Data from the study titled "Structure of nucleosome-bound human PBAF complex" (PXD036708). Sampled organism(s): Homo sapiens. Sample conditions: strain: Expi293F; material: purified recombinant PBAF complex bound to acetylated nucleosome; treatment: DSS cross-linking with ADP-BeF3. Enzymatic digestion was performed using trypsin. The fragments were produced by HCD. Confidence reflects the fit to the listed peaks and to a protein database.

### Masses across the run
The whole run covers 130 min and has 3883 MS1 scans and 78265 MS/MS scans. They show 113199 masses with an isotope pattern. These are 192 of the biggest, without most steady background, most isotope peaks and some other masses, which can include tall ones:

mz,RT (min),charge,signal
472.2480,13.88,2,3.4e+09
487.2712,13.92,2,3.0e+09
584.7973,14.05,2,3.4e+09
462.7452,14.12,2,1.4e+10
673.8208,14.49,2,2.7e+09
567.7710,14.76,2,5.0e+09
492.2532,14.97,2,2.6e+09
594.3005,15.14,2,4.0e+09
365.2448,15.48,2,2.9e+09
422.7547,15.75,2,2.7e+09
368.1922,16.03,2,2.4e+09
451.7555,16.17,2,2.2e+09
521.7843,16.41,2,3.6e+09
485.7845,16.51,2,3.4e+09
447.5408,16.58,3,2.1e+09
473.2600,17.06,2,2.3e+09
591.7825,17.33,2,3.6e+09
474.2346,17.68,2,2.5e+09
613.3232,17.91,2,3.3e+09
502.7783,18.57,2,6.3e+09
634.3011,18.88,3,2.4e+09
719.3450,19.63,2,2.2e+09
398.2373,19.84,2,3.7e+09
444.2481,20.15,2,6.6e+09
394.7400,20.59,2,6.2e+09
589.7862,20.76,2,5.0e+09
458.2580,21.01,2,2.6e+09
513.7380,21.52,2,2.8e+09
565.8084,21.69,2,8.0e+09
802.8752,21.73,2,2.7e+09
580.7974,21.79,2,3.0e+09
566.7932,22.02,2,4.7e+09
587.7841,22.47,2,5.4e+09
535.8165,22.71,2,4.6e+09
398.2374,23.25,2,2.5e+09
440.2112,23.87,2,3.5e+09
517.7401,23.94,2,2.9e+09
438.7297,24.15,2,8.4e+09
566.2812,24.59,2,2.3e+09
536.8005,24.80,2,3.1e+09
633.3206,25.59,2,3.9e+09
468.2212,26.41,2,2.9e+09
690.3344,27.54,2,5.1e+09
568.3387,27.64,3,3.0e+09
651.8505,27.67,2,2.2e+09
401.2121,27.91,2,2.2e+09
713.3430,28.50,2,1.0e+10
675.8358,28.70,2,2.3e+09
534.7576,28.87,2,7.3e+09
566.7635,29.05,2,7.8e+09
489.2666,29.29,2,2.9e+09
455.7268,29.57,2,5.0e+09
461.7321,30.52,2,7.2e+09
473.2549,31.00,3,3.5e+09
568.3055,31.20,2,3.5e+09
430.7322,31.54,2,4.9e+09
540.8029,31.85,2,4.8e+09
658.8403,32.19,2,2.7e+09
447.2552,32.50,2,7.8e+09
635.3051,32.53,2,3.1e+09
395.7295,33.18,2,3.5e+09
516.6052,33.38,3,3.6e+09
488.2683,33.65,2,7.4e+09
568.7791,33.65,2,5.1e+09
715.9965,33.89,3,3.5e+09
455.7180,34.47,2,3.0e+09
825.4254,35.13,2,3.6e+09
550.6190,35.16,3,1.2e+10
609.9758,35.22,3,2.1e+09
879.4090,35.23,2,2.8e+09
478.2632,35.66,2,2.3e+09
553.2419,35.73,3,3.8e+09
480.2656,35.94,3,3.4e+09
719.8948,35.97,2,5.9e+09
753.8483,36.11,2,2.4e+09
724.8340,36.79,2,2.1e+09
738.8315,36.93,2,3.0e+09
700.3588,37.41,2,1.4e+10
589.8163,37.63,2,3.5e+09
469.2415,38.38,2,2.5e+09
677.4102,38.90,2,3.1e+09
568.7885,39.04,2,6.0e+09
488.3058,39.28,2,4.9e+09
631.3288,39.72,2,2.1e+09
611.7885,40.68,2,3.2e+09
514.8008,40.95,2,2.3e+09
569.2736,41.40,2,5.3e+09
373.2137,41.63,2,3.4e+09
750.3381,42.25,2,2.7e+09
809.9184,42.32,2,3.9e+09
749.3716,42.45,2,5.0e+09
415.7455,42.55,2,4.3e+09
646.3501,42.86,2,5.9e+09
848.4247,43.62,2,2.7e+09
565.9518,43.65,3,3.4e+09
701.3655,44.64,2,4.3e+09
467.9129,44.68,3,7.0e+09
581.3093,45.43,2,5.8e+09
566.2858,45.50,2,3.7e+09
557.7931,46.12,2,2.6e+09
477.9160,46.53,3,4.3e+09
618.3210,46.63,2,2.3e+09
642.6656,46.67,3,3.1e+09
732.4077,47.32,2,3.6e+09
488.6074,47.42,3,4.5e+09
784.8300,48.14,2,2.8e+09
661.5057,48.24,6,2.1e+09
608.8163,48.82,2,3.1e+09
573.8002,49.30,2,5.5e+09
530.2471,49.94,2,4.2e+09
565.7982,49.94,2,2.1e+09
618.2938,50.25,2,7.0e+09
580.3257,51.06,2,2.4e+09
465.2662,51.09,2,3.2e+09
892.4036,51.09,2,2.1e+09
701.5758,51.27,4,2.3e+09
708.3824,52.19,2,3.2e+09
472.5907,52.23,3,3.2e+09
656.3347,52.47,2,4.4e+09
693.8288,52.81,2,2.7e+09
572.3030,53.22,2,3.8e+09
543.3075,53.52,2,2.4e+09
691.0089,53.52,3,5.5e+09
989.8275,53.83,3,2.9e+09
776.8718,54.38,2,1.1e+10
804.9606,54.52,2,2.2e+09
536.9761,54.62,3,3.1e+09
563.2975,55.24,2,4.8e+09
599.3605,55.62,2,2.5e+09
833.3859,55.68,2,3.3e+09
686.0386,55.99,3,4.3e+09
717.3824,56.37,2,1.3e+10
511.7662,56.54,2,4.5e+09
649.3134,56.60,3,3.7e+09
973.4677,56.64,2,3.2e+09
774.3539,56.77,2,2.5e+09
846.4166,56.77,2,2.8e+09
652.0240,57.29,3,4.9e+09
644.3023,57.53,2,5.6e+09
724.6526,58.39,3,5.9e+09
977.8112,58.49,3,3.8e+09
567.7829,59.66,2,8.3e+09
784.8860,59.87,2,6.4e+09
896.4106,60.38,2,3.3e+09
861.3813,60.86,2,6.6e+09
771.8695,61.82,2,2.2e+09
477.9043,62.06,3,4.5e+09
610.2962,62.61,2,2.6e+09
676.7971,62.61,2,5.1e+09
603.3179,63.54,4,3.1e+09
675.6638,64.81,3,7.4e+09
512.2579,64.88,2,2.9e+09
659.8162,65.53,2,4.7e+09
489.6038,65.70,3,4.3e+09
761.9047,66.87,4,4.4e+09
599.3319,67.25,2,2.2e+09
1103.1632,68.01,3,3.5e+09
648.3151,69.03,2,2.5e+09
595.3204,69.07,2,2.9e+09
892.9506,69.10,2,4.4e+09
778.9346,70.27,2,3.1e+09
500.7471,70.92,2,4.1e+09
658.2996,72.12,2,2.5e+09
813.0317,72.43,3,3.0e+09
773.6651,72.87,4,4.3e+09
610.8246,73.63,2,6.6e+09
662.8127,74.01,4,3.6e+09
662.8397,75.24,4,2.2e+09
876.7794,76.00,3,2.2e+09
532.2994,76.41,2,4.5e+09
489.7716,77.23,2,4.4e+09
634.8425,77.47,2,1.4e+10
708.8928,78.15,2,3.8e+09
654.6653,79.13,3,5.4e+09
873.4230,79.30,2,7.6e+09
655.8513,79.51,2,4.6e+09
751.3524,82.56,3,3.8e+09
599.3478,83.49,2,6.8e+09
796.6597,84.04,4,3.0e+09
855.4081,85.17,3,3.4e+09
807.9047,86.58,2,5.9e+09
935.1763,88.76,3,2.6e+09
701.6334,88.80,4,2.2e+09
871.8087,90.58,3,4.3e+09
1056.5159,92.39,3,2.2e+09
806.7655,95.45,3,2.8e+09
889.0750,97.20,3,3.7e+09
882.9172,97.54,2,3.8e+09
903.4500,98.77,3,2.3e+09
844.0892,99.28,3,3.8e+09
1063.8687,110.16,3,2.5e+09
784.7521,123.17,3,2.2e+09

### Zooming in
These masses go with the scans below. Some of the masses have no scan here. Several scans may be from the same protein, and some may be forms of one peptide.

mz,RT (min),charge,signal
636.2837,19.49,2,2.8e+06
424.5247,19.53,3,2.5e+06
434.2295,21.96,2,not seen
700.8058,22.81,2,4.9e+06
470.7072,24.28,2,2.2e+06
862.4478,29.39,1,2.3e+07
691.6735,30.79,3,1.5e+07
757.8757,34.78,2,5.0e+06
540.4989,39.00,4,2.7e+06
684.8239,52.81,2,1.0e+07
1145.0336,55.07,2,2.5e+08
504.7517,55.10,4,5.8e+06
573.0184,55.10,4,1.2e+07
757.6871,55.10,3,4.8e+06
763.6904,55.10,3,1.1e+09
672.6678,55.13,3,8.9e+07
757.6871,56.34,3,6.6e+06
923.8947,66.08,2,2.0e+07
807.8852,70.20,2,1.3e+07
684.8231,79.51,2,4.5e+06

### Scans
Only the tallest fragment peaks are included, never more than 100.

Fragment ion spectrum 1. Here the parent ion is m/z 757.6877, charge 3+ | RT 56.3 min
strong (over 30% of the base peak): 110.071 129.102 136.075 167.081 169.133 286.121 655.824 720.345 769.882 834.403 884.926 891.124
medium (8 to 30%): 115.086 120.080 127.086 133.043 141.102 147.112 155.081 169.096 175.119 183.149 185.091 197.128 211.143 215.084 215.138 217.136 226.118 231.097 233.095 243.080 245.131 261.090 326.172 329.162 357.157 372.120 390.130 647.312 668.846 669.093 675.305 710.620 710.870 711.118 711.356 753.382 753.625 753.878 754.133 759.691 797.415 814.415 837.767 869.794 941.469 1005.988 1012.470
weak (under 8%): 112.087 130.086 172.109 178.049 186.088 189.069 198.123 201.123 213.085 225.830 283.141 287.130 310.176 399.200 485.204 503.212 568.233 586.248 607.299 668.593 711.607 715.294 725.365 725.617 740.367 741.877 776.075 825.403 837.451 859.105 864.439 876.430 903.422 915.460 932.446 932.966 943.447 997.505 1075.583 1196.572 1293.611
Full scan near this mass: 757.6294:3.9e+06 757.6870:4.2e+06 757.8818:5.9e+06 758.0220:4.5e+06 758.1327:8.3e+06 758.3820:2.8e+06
Rank 1: EMEITEVEPPGRLDSSTQD[-18.0106]R
Est. probability: 0.25
Other candidates: EMEITEVEPPGRLDSST[-18.0106]QDR [0.20]; EMEITEVEPPGRLDS[-18.0106]STQDR [0.20]; EMEITEVEPPGRLDSS[-18.0106]TQDR [0.20]; anything else [0.15]
Assignments, assuming the first:
175.119,y1+
675.305,y6+
903.422,y8+
607.299,y11++
655.824,y12++
720.345,y13++
769.882,y14++
834.403,y15++
884.926,y16++
941.469,y17++
1005.988,y18++
261.090,b2+
390.130,b3+
503.212,b4+
1196.572,y11-NH3+
1293.611,y12-NH3+
647.312,y12-NH3++
825.403,y15-H2O++
243.080,b2-H2O+
372.120,b3-H2O+
485.204,b4-H2O+
586.248,b5-H2O+
715.294,b6-H2O+
233.095,a2+
326.172,int. VEP
112.087,Imm-R-NH3

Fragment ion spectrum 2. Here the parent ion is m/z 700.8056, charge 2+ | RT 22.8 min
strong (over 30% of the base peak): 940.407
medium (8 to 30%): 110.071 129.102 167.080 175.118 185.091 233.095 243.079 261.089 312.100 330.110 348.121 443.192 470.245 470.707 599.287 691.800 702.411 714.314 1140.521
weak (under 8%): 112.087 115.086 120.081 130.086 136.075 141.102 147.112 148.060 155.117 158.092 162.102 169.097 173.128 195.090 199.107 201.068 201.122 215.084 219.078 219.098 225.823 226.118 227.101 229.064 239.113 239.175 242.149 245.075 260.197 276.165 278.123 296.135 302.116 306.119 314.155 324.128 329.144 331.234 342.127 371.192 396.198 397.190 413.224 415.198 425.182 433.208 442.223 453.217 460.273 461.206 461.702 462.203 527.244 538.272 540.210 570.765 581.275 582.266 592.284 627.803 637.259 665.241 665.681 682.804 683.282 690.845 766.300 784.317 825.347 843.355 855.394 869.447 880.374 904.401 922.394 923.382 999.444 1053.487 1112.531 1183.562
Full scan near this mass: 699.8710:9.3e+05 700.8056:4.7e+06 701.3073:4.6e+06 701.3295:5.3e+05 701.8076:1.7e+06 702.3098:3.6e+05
Rank 1: EMSLPEDEGHTR
Est. probability: 0.99
Assignments:
175.118,y1+
276.165,y2+
413.224,y3+
470.245,y4+
599.287,y5+
714.314,y6+
843.355,y7+
940.407,y8+
470.707,y8++
1053.487,y9+
527.244,y9++
1140.521,y10+
570.765,y10++
261.089,b2+
348.121,b3+
461.206,b4+
158.092,y1-NH3+
396.198,y3-NH3+
453.217,y4-NH3+
581.275,y5-H2O+
582.266,y5-NH3+
825.347,y7-H2O+
922.394,y8-H2O+
923.382,y8-NH3+
461.702,y8-H2O++
243.079,b2-H2O+
330.110,b3-H2O+
443.192,b4-H2O+
784.317,b7-H2O+
233.095,a2+
433.208,a4+
691.800,precursor-H2O++
173.128,int. SL-CO
199.107,int. PE-CO
201.068,int. MS-H2O
201.122,int. SL
219.078,int. MS
227.101,int. PE
239.113,int. HT
245.075,int. ED
278.123,int. GHT-H2O
296.135,int. GHT
306.119,int. EGH-H2O
324.128,int. EGH
342.127,int. PED
110.071,Imm-H
112.087,Imm-R-NH3
462.203,y8-H2O++ iso1

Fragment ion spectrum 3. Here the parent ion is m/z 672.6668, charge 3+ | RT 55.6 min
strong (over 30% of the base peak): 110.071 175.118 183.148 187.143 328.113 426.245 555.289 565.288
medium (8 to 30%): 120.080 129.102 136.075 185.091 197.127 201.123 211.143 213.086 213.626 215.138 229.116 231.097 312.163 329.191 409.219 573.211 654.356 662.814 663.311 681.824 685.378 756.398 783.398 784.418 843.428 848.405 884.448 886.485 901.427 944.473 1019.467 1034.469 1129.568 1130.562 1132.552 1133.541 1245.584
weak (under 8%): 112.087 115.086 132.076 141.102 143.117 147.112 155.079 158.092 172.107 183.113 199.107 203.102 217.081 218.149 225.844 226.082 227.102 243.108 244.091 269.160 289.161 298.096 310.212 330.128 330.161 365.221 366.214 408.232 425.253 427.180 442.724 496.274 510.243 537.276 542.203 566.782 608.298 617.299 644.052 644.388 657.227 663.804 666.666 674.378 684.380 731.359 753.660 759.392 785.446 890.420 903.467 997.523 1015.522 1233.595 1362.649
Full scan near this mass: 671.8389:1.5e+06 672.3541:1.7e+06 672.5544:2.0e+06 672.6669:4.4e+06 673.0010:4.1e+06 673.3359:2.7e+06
Rank 1: TLDTAKEMEITEVEPPGR
Est. probability: 0.99
Assignments:
175.118,y1+
329.191,y3+
426.245,y4+
213.626,y4++
555.289,y5+
654.356,y6+
783.398,y7+
884.448,y8+
442.724,y8++
997.523,y9+
901.427,y16++
215.138,b2+
330.161,b3+
759.392,b7+
890.420,b8+
1019.467,b9+
510.243,b9++
1132.552,b10+
566.782,b10++
1233.595,b11+
617.299,b11++
1362.649,b12+
681.824,b12++
731.359,b13++
158.092,y1-NH3+
312.163,y3-NH3+
408.232,y4-H2O+
409.219,y4-NH3+
537.276,y5-H2O+
197.127,b2-H2O+
608.298,b11-H2O++
187.143,a2+
666.666,precursor-H2O+++
155.079,int. PG
199.107,int. EP-CO
201.123,int. LD-CO
203.102,int. TE-CO
213.086,int. TE-H2O
217.081,int. DT
227.102,int. EP
229.116,int. LD
231.097,int. TE
112.087,Imm-R-NH3

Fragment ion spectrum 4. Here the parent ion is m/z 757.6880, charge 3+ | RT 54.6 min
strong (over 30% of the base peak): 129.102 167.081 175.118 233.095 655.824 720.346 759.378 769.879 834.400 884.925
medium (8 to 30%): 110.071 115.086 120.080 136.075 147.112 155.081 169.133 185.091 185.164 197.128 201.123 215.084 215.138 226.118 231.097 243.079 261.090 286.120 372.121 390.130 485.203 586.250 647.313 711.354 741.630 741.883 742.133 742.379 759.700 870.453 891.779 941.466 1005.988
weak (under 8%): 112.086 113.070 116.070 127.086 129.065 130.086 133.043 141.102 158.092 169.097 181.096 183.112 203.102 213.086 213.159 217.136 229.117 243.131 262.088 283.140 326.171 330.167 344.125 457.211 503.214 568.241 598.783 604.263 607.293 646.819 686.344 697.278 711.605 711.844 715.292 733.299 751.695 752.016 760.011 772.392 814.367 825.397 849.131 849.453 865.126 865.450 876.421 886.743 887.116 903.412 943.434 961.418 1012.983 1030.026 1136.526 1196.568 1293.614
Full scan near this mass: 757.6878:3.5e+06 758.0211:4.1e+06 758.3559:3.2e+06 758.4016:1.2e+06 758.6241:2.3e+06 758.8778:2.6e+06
Rank 1: EMEITEVEPPGRLD[-18.0106]SSTQDR
Est. probability: 0.20
Other candidates: EMEITEVEPPGRLDSSTQD[-18.0106]R [0.20]; EMEITEVEPPGRLDSST[-18.0106]QDR [0.15]; EMEITEVEPPGRLDSS[-18.0106]TQDR [0.15]; anything else [0.30]
Assignments, assuming the first:
175.118,y1+
903.412,y8+
607.293,y11++
655.824,y12++
720.346,y13++
769.879,y14++
834.400,y15++
884.925,y16++
941.466,y17++
1005.988,y18++
261.090,b2+
390.130,b3+
503.214,b4+
604.263,b5+
733.299,b6+
961.418,b8+
158.092,y1-NH3+
1196.568,y11-NH3+
598.783,y11-NH3++
1293.614,y12-NH3+
646.819,y12-H2O++
647.313,y12-NH3++
825.397,y15-H2O++
243.079,b2-H2O+
372.121,b3-H2O+
485.203,b4-H2O+
586.250,b5-H2O+
715.292,b6-H2O+
814.367,b7-H2O+
233.095,a2+
752.016,precursor-NH3+++
127.086,int. PG-CO
155.081,int. PG
197.128,int. IT-H2O
201.123,int. EV-CO
203.102,int. TE-CO
213.086,int. TE-H2O
215.138,int. IT
229.117,int. EV
231.097,int. TE
243.131,int. EI
326.171,int. VEP
330.167,int. TEV
112.086,Imm-R-NH3

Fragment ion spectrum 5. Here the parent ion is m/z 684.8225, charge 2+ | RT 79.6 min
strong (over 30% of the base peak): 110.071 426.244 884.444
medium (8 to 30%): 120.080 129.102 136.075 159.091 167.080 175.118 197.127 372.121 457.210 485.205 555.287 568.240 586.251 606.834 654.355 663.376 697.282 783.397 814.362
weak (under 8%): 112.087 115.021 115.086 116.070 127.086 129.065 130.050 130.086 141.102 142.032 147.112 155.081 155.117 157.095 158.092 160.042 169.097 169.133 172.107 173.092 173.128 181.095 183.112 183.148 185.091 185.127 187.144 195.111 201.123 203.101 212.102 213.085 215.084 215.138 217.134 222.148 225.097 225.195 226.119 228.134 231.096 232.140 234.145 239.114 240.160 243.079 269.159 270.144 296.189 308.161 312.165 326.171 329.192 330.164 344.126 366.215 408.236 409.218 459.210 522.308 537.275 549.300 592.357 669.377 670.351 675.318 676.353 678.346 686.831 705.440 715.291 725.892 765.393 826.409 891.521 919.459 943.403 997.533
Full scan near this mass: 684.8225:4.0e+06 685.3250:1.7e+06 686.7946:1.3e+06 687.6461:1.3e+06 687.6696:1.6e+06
Relative to scan 3, this peptide measures about 647.35 Da lighter. Shared peaks include that scan's y1+, y3+, y4+, y5+, y6+, y7+, y8+ and y9+. Moved by the same mass: scan 3's b8+ to 243.079 (b2+ here), b9+ to 372.121 (b3+ here), b10+ to 485.205 (b4+ here), b11+ to 586.251 (b5+ here), b12+ to 715.291 (b6+ here).
Rank 1: [-18.0106]-EMEITEVEPPGR
Est. probability: 0.75
Other candidates: anything else [0.25]
Assignments:
175.118,y1+
232.140,y2+
329.192,y3+
426.244,y4+
555.287,y5+
654.355,y6+
783.397,y7+
884.444,y8+
997.533,y9+
243.079,b2+
372.121,b3+
485.205,b4+
586.251,b5+
715.291,b6+
814.362,b7+
943.403,b8+
158.092,y1-NH3+
312.165,y3-NH3+
408.236,y4-H2O+
409.218,y4-NH3+
537.275,y5-H2O+
765.393,y7-H2O+
568.240,b5-H2O+
697.282,b6-H2O+
215.084,a2+
344.126,a3+
457.210,a4+
127.086,int. PG-CO
155.081,int. PG
187.144,int. IT-CO
195.111,int. PP
197.127,int. IT-H2O
203.101,int. TE-CO
213.085,int. TE-H2O
215.138,int. IT
231.096,int. TE
308.161,int. VEP-H2O
326.171,int. VEP
330.164,int. TEV
459.210,int. TEVE
112.087,Imm-R-NH3

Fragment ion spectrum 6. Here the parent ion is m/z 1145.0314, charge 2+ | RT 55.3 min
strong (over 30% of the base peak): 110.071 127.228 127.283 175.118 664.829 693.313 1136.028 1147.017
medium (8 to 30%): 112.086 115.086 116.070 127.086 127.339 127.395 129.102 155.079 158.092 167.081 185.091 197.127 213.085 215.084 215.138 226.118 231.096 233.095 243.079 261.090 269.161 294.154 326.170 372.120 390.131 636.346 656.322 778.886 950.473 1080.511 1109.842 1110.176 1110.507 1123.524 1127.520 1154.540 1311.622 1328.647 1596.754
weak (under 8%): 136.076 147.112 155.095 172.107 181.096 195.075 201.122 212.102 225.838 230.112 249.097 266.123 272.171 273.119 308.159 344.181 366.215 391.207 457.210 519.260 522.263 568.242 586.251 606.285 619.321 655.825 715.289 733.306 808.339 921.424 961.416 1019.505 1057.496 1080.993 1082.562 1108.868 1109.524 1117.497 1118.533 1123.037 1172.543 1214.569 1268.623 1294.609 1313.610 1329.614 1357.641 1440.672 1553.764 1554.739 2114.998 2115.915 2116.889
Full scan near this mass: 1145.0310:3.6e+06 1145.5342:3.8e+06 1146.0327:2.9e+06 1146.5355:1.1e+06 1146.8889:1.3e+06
Rank 1: EMEITEVEPPGRLDSSTQDR
Est. probability: 0.99
Assignments:
175.118,y1+
606.285,y5+
693.313,y6+
808.339,y7+
921.424,y8+
1328.647,y12+
664.829,y12++
778.886,y14++
950.473,y17++
1080.511,y19++
261.090,b2+
390.131,b3+
733.306,b6+
961.416,b8+
1596.754,b14+
158.092,y1-NH3+
273.119,y2-NH3+
1214.569,y11-NH3+
1311.622,y12-NH3+
655.825,y12-H2O++
656.322,y12-NH3++
1440.672,y13-NH3+
243.079,b2-H2O+
372.120,b3-H2O+
586.251,b5-H2O+
715.289,b6-H2O+
233.095,a2+
1136.028,precursor-H2O++
127.086,int. PG-CO
155.079,int. PG
197.127,int. IT-H2O
212.102,int. TQ-H2O
213.085,int. TE-H2O
215.138,int. IT
230.112,int. TQ
231.096,int. TE
308.159,int. VEP-H2O
326.170,int. VEP
344.181,int. EIT
636.346,int. PPGRLD
112.086,Imm-R-NH3

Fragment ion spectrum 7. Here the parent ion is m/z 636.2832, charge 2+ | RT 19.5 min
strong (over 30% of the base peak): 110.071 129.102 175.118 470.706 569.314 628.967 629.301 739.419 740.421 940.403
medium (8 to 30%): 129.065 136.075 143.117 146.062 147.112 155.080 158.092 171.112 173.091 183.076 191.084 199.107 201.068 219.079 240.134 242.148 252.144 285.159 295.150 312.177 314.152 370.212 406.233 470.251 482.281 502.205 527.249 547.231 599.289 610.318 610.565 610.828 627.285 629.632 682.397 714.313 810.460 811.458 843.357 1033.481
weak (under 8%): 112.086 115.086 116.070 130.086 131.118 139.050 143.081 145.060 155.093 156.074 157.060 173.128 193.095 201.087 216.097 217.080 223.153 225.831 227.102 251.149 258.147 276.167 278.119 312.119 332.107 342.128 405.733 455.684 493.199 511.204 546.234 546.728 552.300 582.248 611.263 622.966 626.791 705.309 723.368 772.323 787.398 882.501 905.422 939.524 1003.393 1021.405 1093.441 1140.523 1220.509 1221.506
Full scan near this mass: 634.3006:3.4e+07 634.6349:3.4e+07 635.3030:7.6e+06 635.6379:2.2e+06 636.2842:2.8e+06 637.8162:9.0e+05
Compared with scan 2, this peptide measures about 129.04 Da lighter. The peaks in common include scan 2's y4+, y5+, y6+, y7+, y8+, y8++, y9++ and y10+. Shifted by that mass: that scan's b3+ to 219.079 (b2+ here).
Rank 1: MSLPEDEGHTR
Est. probability: 0.99
Assignments:
175.118,y1+
276.167,y2+
470.251,y4+
599.289,y5+
714.313,y6+
843.357,y7+
940.403,y8+
470.706,y8++
527.249,y9++
1140.523,y10+
219.079,b2+
158.092,y1-NH3+
201.068,b2-H2O+
314.152,b3-H2O+
191.084,a2+
627.285,precursor-H2O++
342.128,int. PED
110.071,Imm-H
112.086,Imm-R-NH3

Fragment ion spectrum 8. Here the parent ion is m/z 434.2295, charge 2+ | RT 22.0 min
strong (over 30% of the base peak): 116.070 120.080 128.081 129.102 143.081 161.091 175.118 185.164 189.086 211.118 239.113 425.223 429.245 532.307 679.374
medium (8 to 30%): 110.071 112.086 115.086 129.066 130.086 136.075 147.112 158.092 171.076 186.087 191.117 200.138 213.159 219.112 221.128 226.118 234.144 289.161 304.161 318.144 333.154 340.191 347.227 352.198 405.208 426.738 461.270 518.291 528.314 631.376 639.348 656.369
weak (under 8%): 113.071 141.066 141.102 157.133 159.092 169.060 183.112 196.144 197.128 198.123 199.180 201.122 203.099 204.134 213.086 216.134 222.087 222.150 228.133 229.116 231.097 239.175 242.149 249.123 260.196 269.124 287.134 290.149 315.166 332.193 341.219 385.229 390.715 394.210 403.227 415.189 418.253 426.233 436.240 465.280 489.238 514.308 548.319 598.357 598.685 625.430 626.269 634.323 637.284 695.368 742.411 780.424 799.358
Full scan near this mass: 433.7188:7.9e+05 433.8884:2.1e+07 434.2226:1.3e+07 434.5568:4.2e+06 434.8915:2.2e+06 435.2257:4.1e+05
Rank 1: STFANISK
Est. probability: 0.99
Assignments:
147.112,y1+
234.144,y2+
347.227,y3+
461.270,y4+
532.307,y5+
679.374,y6+
340.191,y6++
780.424,y7+
390.715,y7++
189.086,b2+
634.323,b6+
129.102,y1-H2O+
130.086,y1-NH3+
216.134,y2-H2O+
171.076,b2-H2O+
318.144,b3-H2O+
161.091,a2+
425.223,precursor-H2O++
315.166,int. NIS
333.154,int. FAN
120.080,Imm-F

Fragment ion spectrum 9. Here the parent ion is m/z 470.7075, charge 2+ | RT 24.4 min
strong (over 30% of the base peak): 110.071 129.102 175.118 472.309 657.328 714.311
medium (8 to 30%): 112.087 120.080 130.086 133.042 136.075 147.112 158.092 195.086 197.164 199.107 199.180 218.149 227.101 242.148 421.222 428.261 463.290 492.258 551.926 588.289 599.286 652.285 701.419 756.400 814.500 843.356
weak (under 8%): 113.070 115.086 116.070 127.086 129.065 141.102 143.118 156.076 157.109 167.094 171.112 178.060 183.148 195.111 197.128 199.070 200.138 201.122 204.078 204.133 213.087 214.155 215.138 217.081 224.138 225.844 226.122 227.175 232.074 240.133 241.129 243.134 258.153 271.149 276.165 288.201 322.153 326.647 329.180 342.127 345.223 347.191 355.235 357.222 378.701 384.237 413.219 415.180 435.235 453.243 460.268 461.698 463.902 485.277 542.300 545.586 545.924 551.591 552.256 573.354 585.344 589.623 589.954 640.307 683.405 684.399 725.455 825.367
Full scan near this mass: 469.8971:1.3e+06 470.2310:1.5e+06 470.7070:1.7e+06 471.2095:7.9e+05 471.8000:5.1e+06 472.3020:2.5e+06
Against scan 7, this peptide measures about 331.15 Da lighter. Recurring here: that scan's y1+, y2+, y5+, y6+ and y7+.
Rank 1: PEDEGHTR
Est. probability: 0.98
Assignments:
175.118,y1+
276.165,y2+
413.219,y3+
599.286,y5+
714.311,y6+
843.356,y7+
227.101,b2+
342.127,b3+
157.109,y1-H2O+
158.092,y1-NH3+
258.153,y2-H2O+
199.107,a2+
461.698,precursor-H2O++
110.071,Imm-H
112.087,Imm-R-NH3

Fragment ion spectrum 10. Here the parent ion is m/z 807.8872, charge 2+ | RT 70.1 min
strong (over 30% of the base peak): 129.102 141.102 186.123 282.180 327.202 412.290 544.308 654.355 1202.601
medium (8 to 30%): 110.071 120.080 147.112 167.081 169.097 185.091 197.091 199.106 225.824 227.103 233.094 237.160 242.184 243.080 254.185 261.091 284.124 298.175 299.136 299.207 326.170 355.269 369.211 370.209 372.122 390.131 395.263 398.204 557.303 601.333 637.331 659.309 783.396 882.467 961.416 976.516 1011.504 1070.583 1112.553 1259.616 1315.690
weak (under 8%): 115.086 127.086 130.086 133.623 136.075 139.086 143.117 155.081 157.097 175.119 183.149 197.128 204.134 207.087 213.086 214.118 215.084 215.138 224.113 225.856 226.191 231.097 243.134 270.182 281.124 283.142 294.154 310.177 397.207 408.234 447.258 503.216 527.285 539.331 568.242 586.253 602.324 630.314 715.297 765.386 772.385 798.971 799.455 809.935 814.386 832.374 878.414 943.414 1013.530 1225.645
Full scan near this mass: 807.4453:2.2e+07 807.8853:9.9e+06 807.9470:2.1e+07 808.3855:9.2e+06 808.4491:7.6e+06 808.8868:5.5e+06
Relative to scan 6, the neutral mass is about 674.29 Da lighter. Shared peaks include scan 6's b2+, b3+ and b8+. Shifted by that mass: scan 6's y12+ to 654.355 (y6+ here).
Rank 1: EMEITEVEPPGRLD
Est. probability: 0.99
Assignments:
557.303,y5+
654.355,y6+
783.396,y7+
882.467,y8+
1011.504,y9+
1112.553,y10+
1225.645,y11+
261.091,b2+
390.131,b3+
503.216,b4+
832.374,b7+
961.416,b8+
637.331,y6-NH3+
765.386,y7-H2O+
243.080,b2-H2O+
372.122,b3-H2O+
586.253,b5-H2O+
715.297,b6-H2O+
943.414,b8-H2O+
233.094,a2+
326.170,int. VEP
408.234,int. PPGR

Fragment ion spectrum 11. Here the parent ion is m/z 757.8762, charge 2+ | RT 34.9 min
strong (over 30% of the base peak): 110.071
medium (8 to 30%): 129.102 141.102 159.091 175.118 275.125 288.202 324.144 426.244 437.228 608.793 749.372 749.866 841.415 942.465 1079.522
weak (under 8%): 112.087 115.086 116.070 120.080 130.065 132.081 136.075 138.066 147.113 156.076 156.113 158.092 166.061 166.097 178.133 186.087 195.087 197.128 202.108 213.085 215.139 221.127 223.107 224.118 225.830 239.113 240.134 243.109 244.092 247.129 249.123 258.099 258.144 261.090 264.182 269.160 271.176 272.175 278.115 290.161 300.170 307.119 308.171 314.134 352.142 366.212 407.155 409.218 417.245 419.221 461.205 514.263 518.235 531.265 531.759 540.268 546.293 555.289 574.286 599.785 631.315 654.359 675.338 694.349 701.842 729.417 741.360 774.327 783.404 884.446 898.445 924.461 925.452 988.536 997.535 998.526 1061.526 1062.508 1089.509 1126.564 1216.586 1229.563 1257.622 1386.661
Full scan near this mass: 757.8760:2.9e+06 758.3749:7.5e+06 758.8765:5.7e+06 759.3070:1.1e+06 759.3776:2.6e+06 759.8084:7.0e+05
Compared with scan 3, the neutral mass is about 501.24 Da lighter. The peaks in common include scan 3's y1+, y4+, y5+, y6+, y7+, y8+ and y9+. Moved by the same mass: scan 3's b7+ to 258.144 (b2+ here), b9+ to 518.235 (b4+ here), b10+ to 631.315 (b5+ here).
Rank 1: KEMEITEVEPPGR
Est. probability: 0.99
Assignments:
175.118,y1+
426.244,y4+
555.289,y5+
654.359,y6+
783.404,y7+
884.446,y8+
997.535,y9+
1126.564,y10+
1257.622,y11+
1386.661,y12+
258.144,b2+
518.235,b4+
631.315,b5+
1089.509,b9+
158.092,y1-NH3+
409.218,y4-NH3+
240.134,b2-H2O+
942.465,b8-H2O+
1061.526,a9+
749.372,precursor-NH3++
112.087,Imm-R-NH3

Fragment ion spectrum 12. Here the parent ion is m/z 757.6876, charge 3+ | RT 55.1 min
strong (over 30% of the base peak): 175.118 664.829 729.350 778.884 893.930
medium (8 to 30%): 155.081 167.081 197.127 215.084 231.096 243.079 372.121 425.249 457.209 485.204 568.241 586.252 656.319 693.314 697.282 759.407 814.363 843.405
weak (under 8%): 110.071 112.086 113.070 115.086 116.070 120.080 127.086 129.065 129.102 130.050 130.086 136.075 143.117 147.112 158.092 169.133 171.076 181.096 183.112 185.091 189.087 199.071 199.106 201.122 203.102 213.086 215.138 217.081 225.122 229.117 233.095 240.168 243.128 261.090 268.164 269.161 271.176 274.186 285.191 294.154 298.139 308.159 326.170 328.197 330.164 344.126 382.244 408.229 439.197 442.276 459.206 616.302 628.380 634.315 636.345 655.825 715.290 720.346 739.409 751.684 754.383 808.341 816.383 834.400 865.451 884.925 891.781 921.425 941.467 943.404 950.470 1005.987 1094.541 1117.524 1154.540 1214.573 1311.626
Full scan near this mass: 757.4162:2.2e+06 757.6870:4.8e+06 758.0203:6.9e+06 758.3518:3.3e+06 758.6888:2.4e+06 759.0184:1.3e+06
Compared with scan 6, the neutral mass is about 18.01 Da lighter. Recurring here: that scan's b2+, y1+, y6+, y7+, y8+, y12++, y14++ and y17++. Shifted by that mass: scan 6's b3+ to 372.121, b6+ to 715.290, b8+ to 943.404.
Rank 1: EME[-18.0106]ITEVEPPGRLDSSTQDR
Est. probability: 0.55
Other candidates: EMEIT[-18.0106]EVEPPGRLDSSTQDR [0.30]; anything else [0.15]
Assignments, assuming the first:
175.118,y1+
693.314,y6+
808.341,y7+
921.425,y8+
616.302,y11++
664.829,y12++
729.350,y13++
778.884,y14++
843.405,y15++
893.930,y16++
950.470,y17++
1005.987,y18++
261.090,b2+
372.121,b3+
485.204,b4+
586.252,b5+
715.290,b6+
814.363,b7+
943.404,b8+
158.092,y1-NH3+
1117.524,y10-NH3+
1214.573,y11-NH3+
1311.626,y12-NH3+
655.825,y12-H2O++
656.319,y12-NH3++
720.346,y13-H2O++
834.400,y15-H2O++
884.925,y16-H2O++
941.467,y17-H2O++
243.079,b2-H2O+
568.241,b5-H2O+
697.282,b6-H2O+
233.095,a2+
344.126,a3+
457.209,a4+
751.684,precursor-H2O+++
127.086,int. PG-CO
155.081,int. PG
171.076,int. ST-H2O
189.087,int. ST
197.127,int. E[-18.0106]I-CO
201.122,int. EV-CO
203.102,int. TE-CO
213.086,int. TE-H2O
215.138,int. IT
225.122,int. E[-18.0106]I
229.117,int. EV
231.096,int. TE
308.159,int. E[-18.0106]IT-H2O
326.170,int. E[-18.0106]IT
330.164,int. TEV
459.206,int. TEVE
636.345,int. PPGRLD
112.086,Imm-R-NH3

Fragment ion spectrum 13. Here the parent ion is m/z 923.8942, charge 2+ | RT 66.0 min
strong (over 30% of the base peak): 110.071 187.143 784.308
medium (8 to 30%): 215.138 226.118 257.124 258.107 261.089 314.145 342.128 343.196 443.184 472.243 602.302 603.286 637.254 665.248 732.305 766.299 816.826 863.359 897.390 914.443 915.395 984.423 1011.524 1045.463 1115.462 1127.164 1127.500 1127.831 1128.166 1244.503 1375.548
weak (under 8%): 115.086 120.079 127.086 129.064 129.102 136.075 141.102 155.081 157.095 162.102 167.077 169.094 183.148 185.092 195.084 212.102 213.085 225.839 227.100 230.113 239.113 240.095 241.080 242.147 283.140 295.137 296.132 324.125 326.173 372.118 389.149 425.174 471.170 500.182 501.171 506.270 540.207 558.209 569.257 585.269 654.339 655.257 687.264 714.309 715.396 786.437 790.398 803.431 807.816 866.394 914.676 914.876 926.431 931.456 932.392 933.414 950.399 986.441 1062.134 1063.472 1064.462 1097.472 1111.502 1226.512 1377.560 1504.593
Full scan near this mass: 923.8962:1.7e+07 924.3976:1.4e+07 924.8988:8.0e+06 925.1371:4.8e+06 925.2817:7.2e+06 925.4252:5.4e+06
Rank 1: TLQEMEMSLPEDEGHT
Est. probability: 0.99
Assignments:
257.124,y2+
314.145,y3+
443.184,y4+
558.209,y5+
687.264,y6+
784.308,y7+
897.390,y8+
984.423,y9+
1115.462,y10+
1244.503,y11+
1375.548,y12+
1504.593,y13+
816.826,y14++
215.138,b2+
343.196,b3+
472.243,b4+
603.286,b5+
863.359,b7+
950.399,b8+
1063.472,b9+
239.113,y2-H2O+
296.132,y3-H2O+
425.174,y4-H2O+
540.207,y5-H2O+
766.299,y7-H2O+
807.816,y14-H2O++
326.173,b3-NH3+
585.269,b5-H2O+
714.309,b6-H2O+
932.392,b8-H2O+
1045.463,b9-H2O+
187.143,a2+
914.876,precursor-H2O++
227.100,int. PE
230.113,int. QE-CO
242.147,int. LQ
258.107,int. QE
261.089,int. EM
342.128,int. PED
389.149,int. QEM
471.170,int. PEDE
665.248,int. PEDEGH
110.071,Imm-H

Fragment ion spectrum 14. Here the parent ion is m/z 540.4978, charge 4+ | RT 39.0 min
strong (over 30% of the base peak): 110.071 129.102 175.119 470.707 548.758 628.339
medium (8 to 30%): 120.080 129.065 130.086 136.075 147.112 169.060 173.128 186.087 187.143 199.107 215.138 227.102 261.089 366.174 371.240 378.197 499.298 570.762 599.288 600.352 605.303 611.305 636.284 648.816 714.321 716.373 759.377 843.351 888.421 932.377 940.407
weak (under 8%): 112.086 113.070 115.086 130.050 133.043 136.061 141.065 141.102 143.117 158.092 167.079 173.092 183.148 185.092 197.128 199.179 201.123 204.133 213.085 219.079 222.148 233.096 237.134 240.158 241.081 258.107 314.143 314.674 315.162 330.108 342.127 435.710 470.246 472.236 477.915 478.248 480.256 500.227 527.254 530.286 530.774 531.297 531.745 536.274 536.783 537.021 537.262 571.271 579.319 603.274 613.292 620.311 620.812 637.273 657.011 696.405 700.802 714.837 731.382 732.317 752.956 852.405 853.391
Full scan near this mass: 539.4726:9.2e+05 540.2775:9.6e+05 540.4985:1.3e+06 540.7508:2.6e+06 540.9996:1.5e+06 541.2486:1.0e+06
Compared with scan 2, the neutral mass is about 758.37 Da heavier. Recurring here: scan 2's y4+, y5+, y6+, y7+, y8+, y8++, y9++ and y10++.
Rank 1: RTLQEMEMSLPEDEGHTR
Est. probability: 0.99
Assignments:
175.119,y1+
470.246,y4+
599.288,y5+
714.321,y6+
843.351,y7+
940.407,y8+
470.707,y8++
314.143,y8+++
527.254,y9++
570.762,y10++
636.284,y11++
700.802,y12++
371.240,b3+
499.298,b4+
628.339,b5+
314.674,b5++
759.377,b6+
888.421,b7+
158.092,y1-NH3+
611.305,b5-NH3+
435.710,b7-H2O++
714.837,b12-NH3++
731.382,a6+
342.127,int. PED
472.236,int. TLQE
110.071,Imm-H
112.086,Imm-R-NH3

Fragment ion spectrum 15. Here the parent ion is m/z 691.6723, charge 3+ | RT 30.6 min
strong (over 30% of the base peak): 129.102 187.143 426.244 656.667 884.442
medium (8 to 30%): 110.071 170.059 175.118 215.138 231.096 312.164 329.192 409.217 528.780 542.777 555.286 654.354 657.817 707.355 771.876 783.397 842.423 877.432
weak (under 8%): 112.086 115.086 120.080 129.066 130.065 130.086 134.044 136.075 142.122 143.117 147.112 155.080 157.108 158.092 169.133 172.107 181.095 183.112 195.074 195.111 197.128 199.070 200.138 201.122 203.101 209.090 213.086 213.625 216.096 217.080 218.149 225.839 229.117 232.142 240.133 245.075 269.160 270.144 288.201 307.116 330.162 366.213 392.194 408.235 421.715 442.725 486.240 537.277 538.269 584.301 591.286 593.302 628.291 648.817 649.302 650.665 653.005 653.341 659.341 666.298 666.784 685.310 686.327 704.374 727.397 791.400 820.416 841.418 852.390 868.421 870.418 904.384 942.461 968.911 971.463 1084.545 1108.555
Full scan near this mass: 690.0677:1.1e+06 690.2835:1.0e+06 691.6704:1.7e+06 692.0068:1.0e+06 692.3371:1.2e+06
Relative to scan 3, the neutral mass is about 57.02 Da heavier. The peaks in common include that scan's y3+, y4+, y4++, y5+, y6+, y7+, y8+ and y8++.
Rank 1: TLDTAKEM[+57.0215]EITEVEPPGR
Est. probability: 0.55
Other candidates: TLDTAK[+57.0215]EMEITEVEPPGR [0.10]; anything else [0.35]
Assignments, assuming the first:
175.118,y1+
232.142,y2+
329.192,y3+
426.244,y4+
213.625,y4++
555.286,y5+
654.354,y6+
783.397,y7+
884.442,y8+
442.725,y8++
657.817,y11++
215.138,b2+
330.162,b3+
157.108,y1-H2O+
158.092,y1-NH3+
312.164,y3-NH3+
408.235,y4-H2O+
409.217,y4-NH3+
537.277,y5-H2O+
1108.555,y10-H2O+
648.817,y11-H2O++
649.302,y11-NH3++
197.128,b2-H2O+
187.143,a2+
155.080,int. PG
195.111,int. PP
199.070,int. DT-H2O
200.138,int. AK
201.122,int. LD-CO
203.101,int. TE-CO
213.086,int. TE-H2O
217.080,int. DT
229.117,int. LD
231.096,int. TE
112.086,Imm-R-NH3

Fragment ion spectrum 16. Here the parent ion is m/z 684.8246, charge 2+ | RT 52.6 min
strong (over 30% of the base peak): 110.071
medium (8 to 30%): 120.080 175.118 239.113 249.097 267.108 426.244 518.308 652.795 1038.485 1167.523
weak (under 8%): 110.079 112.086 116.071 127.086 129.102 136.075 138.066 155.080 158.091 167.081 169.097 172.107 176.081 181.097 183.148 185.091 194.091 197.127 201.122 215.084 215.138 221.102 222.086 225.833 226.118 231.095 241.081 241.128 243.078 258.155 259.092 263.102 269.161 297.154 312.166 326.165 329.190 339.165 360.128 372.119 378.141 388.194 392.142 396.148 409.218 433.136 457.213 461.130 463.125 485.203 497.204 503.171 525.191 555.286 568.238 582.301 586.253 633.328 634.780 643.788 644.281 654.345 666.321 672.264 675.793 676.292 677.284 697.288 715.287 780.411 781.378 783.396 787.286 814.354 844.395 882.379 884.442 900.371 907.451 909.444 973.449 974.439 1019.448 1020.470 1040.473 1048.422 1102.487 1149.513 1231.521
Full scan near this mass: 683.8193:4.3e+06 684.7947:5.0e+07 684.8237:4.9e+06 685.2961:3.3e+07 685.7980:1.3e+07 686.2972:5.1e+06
Against scan 11, this peptide measures about 146.10 Da lighter. Recurring here: that scan's y1+, y4+, y5+, y6+, y7+ and y8+. Shifted by that mass: scan 11's b5+ to 485.203 (b4+ here).
Rank 1: [-18.0106]-EMEITEVEPPGR
Est. probability: 0.75
Other candidates: anything else [0.25]
Assignments:
175.118,y1+
329.190,y3+
426.244,y4+
555.286,y5+
654.345,y6+
783.396,y7+
884.442,y8+
243.078,b2+
372.119,b3+
485.203,b4+
586.253,b5+
715.287,b6+
814.354,b7+
158.091,y1-NH3+
312.166,y3-NH3+
409.218,y4-NH3+
568.238,b5-H2O+
697.288,b6-H2O+
215.084,a2+
112.086,Imm-R-NH3

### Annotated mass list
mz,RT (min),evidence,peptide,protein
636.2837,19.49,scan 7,MSLPEDEGHTR,BRD7
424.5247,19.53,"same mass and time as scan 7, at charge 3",MSLPEDEGHTR,BRD7
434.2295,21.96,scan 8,STFANISK,BRD7
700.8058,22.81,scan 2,EMSLPEDEGHTR,BRD7
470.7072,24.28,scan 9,PEDEGHTR,BRD7
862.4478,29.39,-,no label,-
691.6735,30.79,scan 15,TLDTAKEM[+57.0215]EITEVEPPGR (uncertain),"BRD7, if the peptide is right"
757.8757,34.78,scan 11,KEMEITEVEPPGR,BRD7
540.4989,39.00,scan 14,RTLQEMEMSLPEDEGHTR,BRD7
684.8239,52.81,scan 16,[-18.0106]-EMEITEVEPPGR (uncertain),"BRD7, if the peptide is right"
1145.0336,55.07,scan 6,EMEITEVEPPGRLDSSTQDR,BRD7
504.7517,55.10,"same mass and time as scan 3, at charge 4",TLDTAKEMEITEVEPPGR,BRD7
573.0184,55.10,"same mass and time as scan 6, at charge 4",EMEITEVEPPGRLDSSTQDR,BRD7
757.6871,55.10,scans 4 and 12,EME[-18.0106]ITEVEPPGRLDSSTQDR (site uncertain),BRD7
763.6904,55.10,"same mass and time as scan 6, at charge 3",EMEITEVEPPGRLDSSTQDR,BRD7
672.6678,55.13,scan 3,TLDTAKEMEITEVEPPGR,BRD7
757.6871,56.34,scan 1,EMEITEVEPPGRLDSSTQD[-18.0106]R (site uncertain),BRD7
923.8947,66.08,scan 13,TLQEMEMSLPEDEGHT,BRD7
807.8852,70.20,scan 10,EMEITEVEPPGRLD,BRD7
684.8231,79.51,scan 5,[-18.0106]-EMEITEVEPPGR (uncertain),"BRD7, if the peptide is right"

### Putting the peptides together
- Scans 1, 2, 3, 6, 7, 8, 9, 10, 11, 12, 13 and 14: 10 peptides of Bromodomain-containing protein 7 (BRD7, Q9NPI1). These scans cover residues 416-423 and 474-517 of its 651 residues. Scans 4, 5, 15 and 16 may belong here too.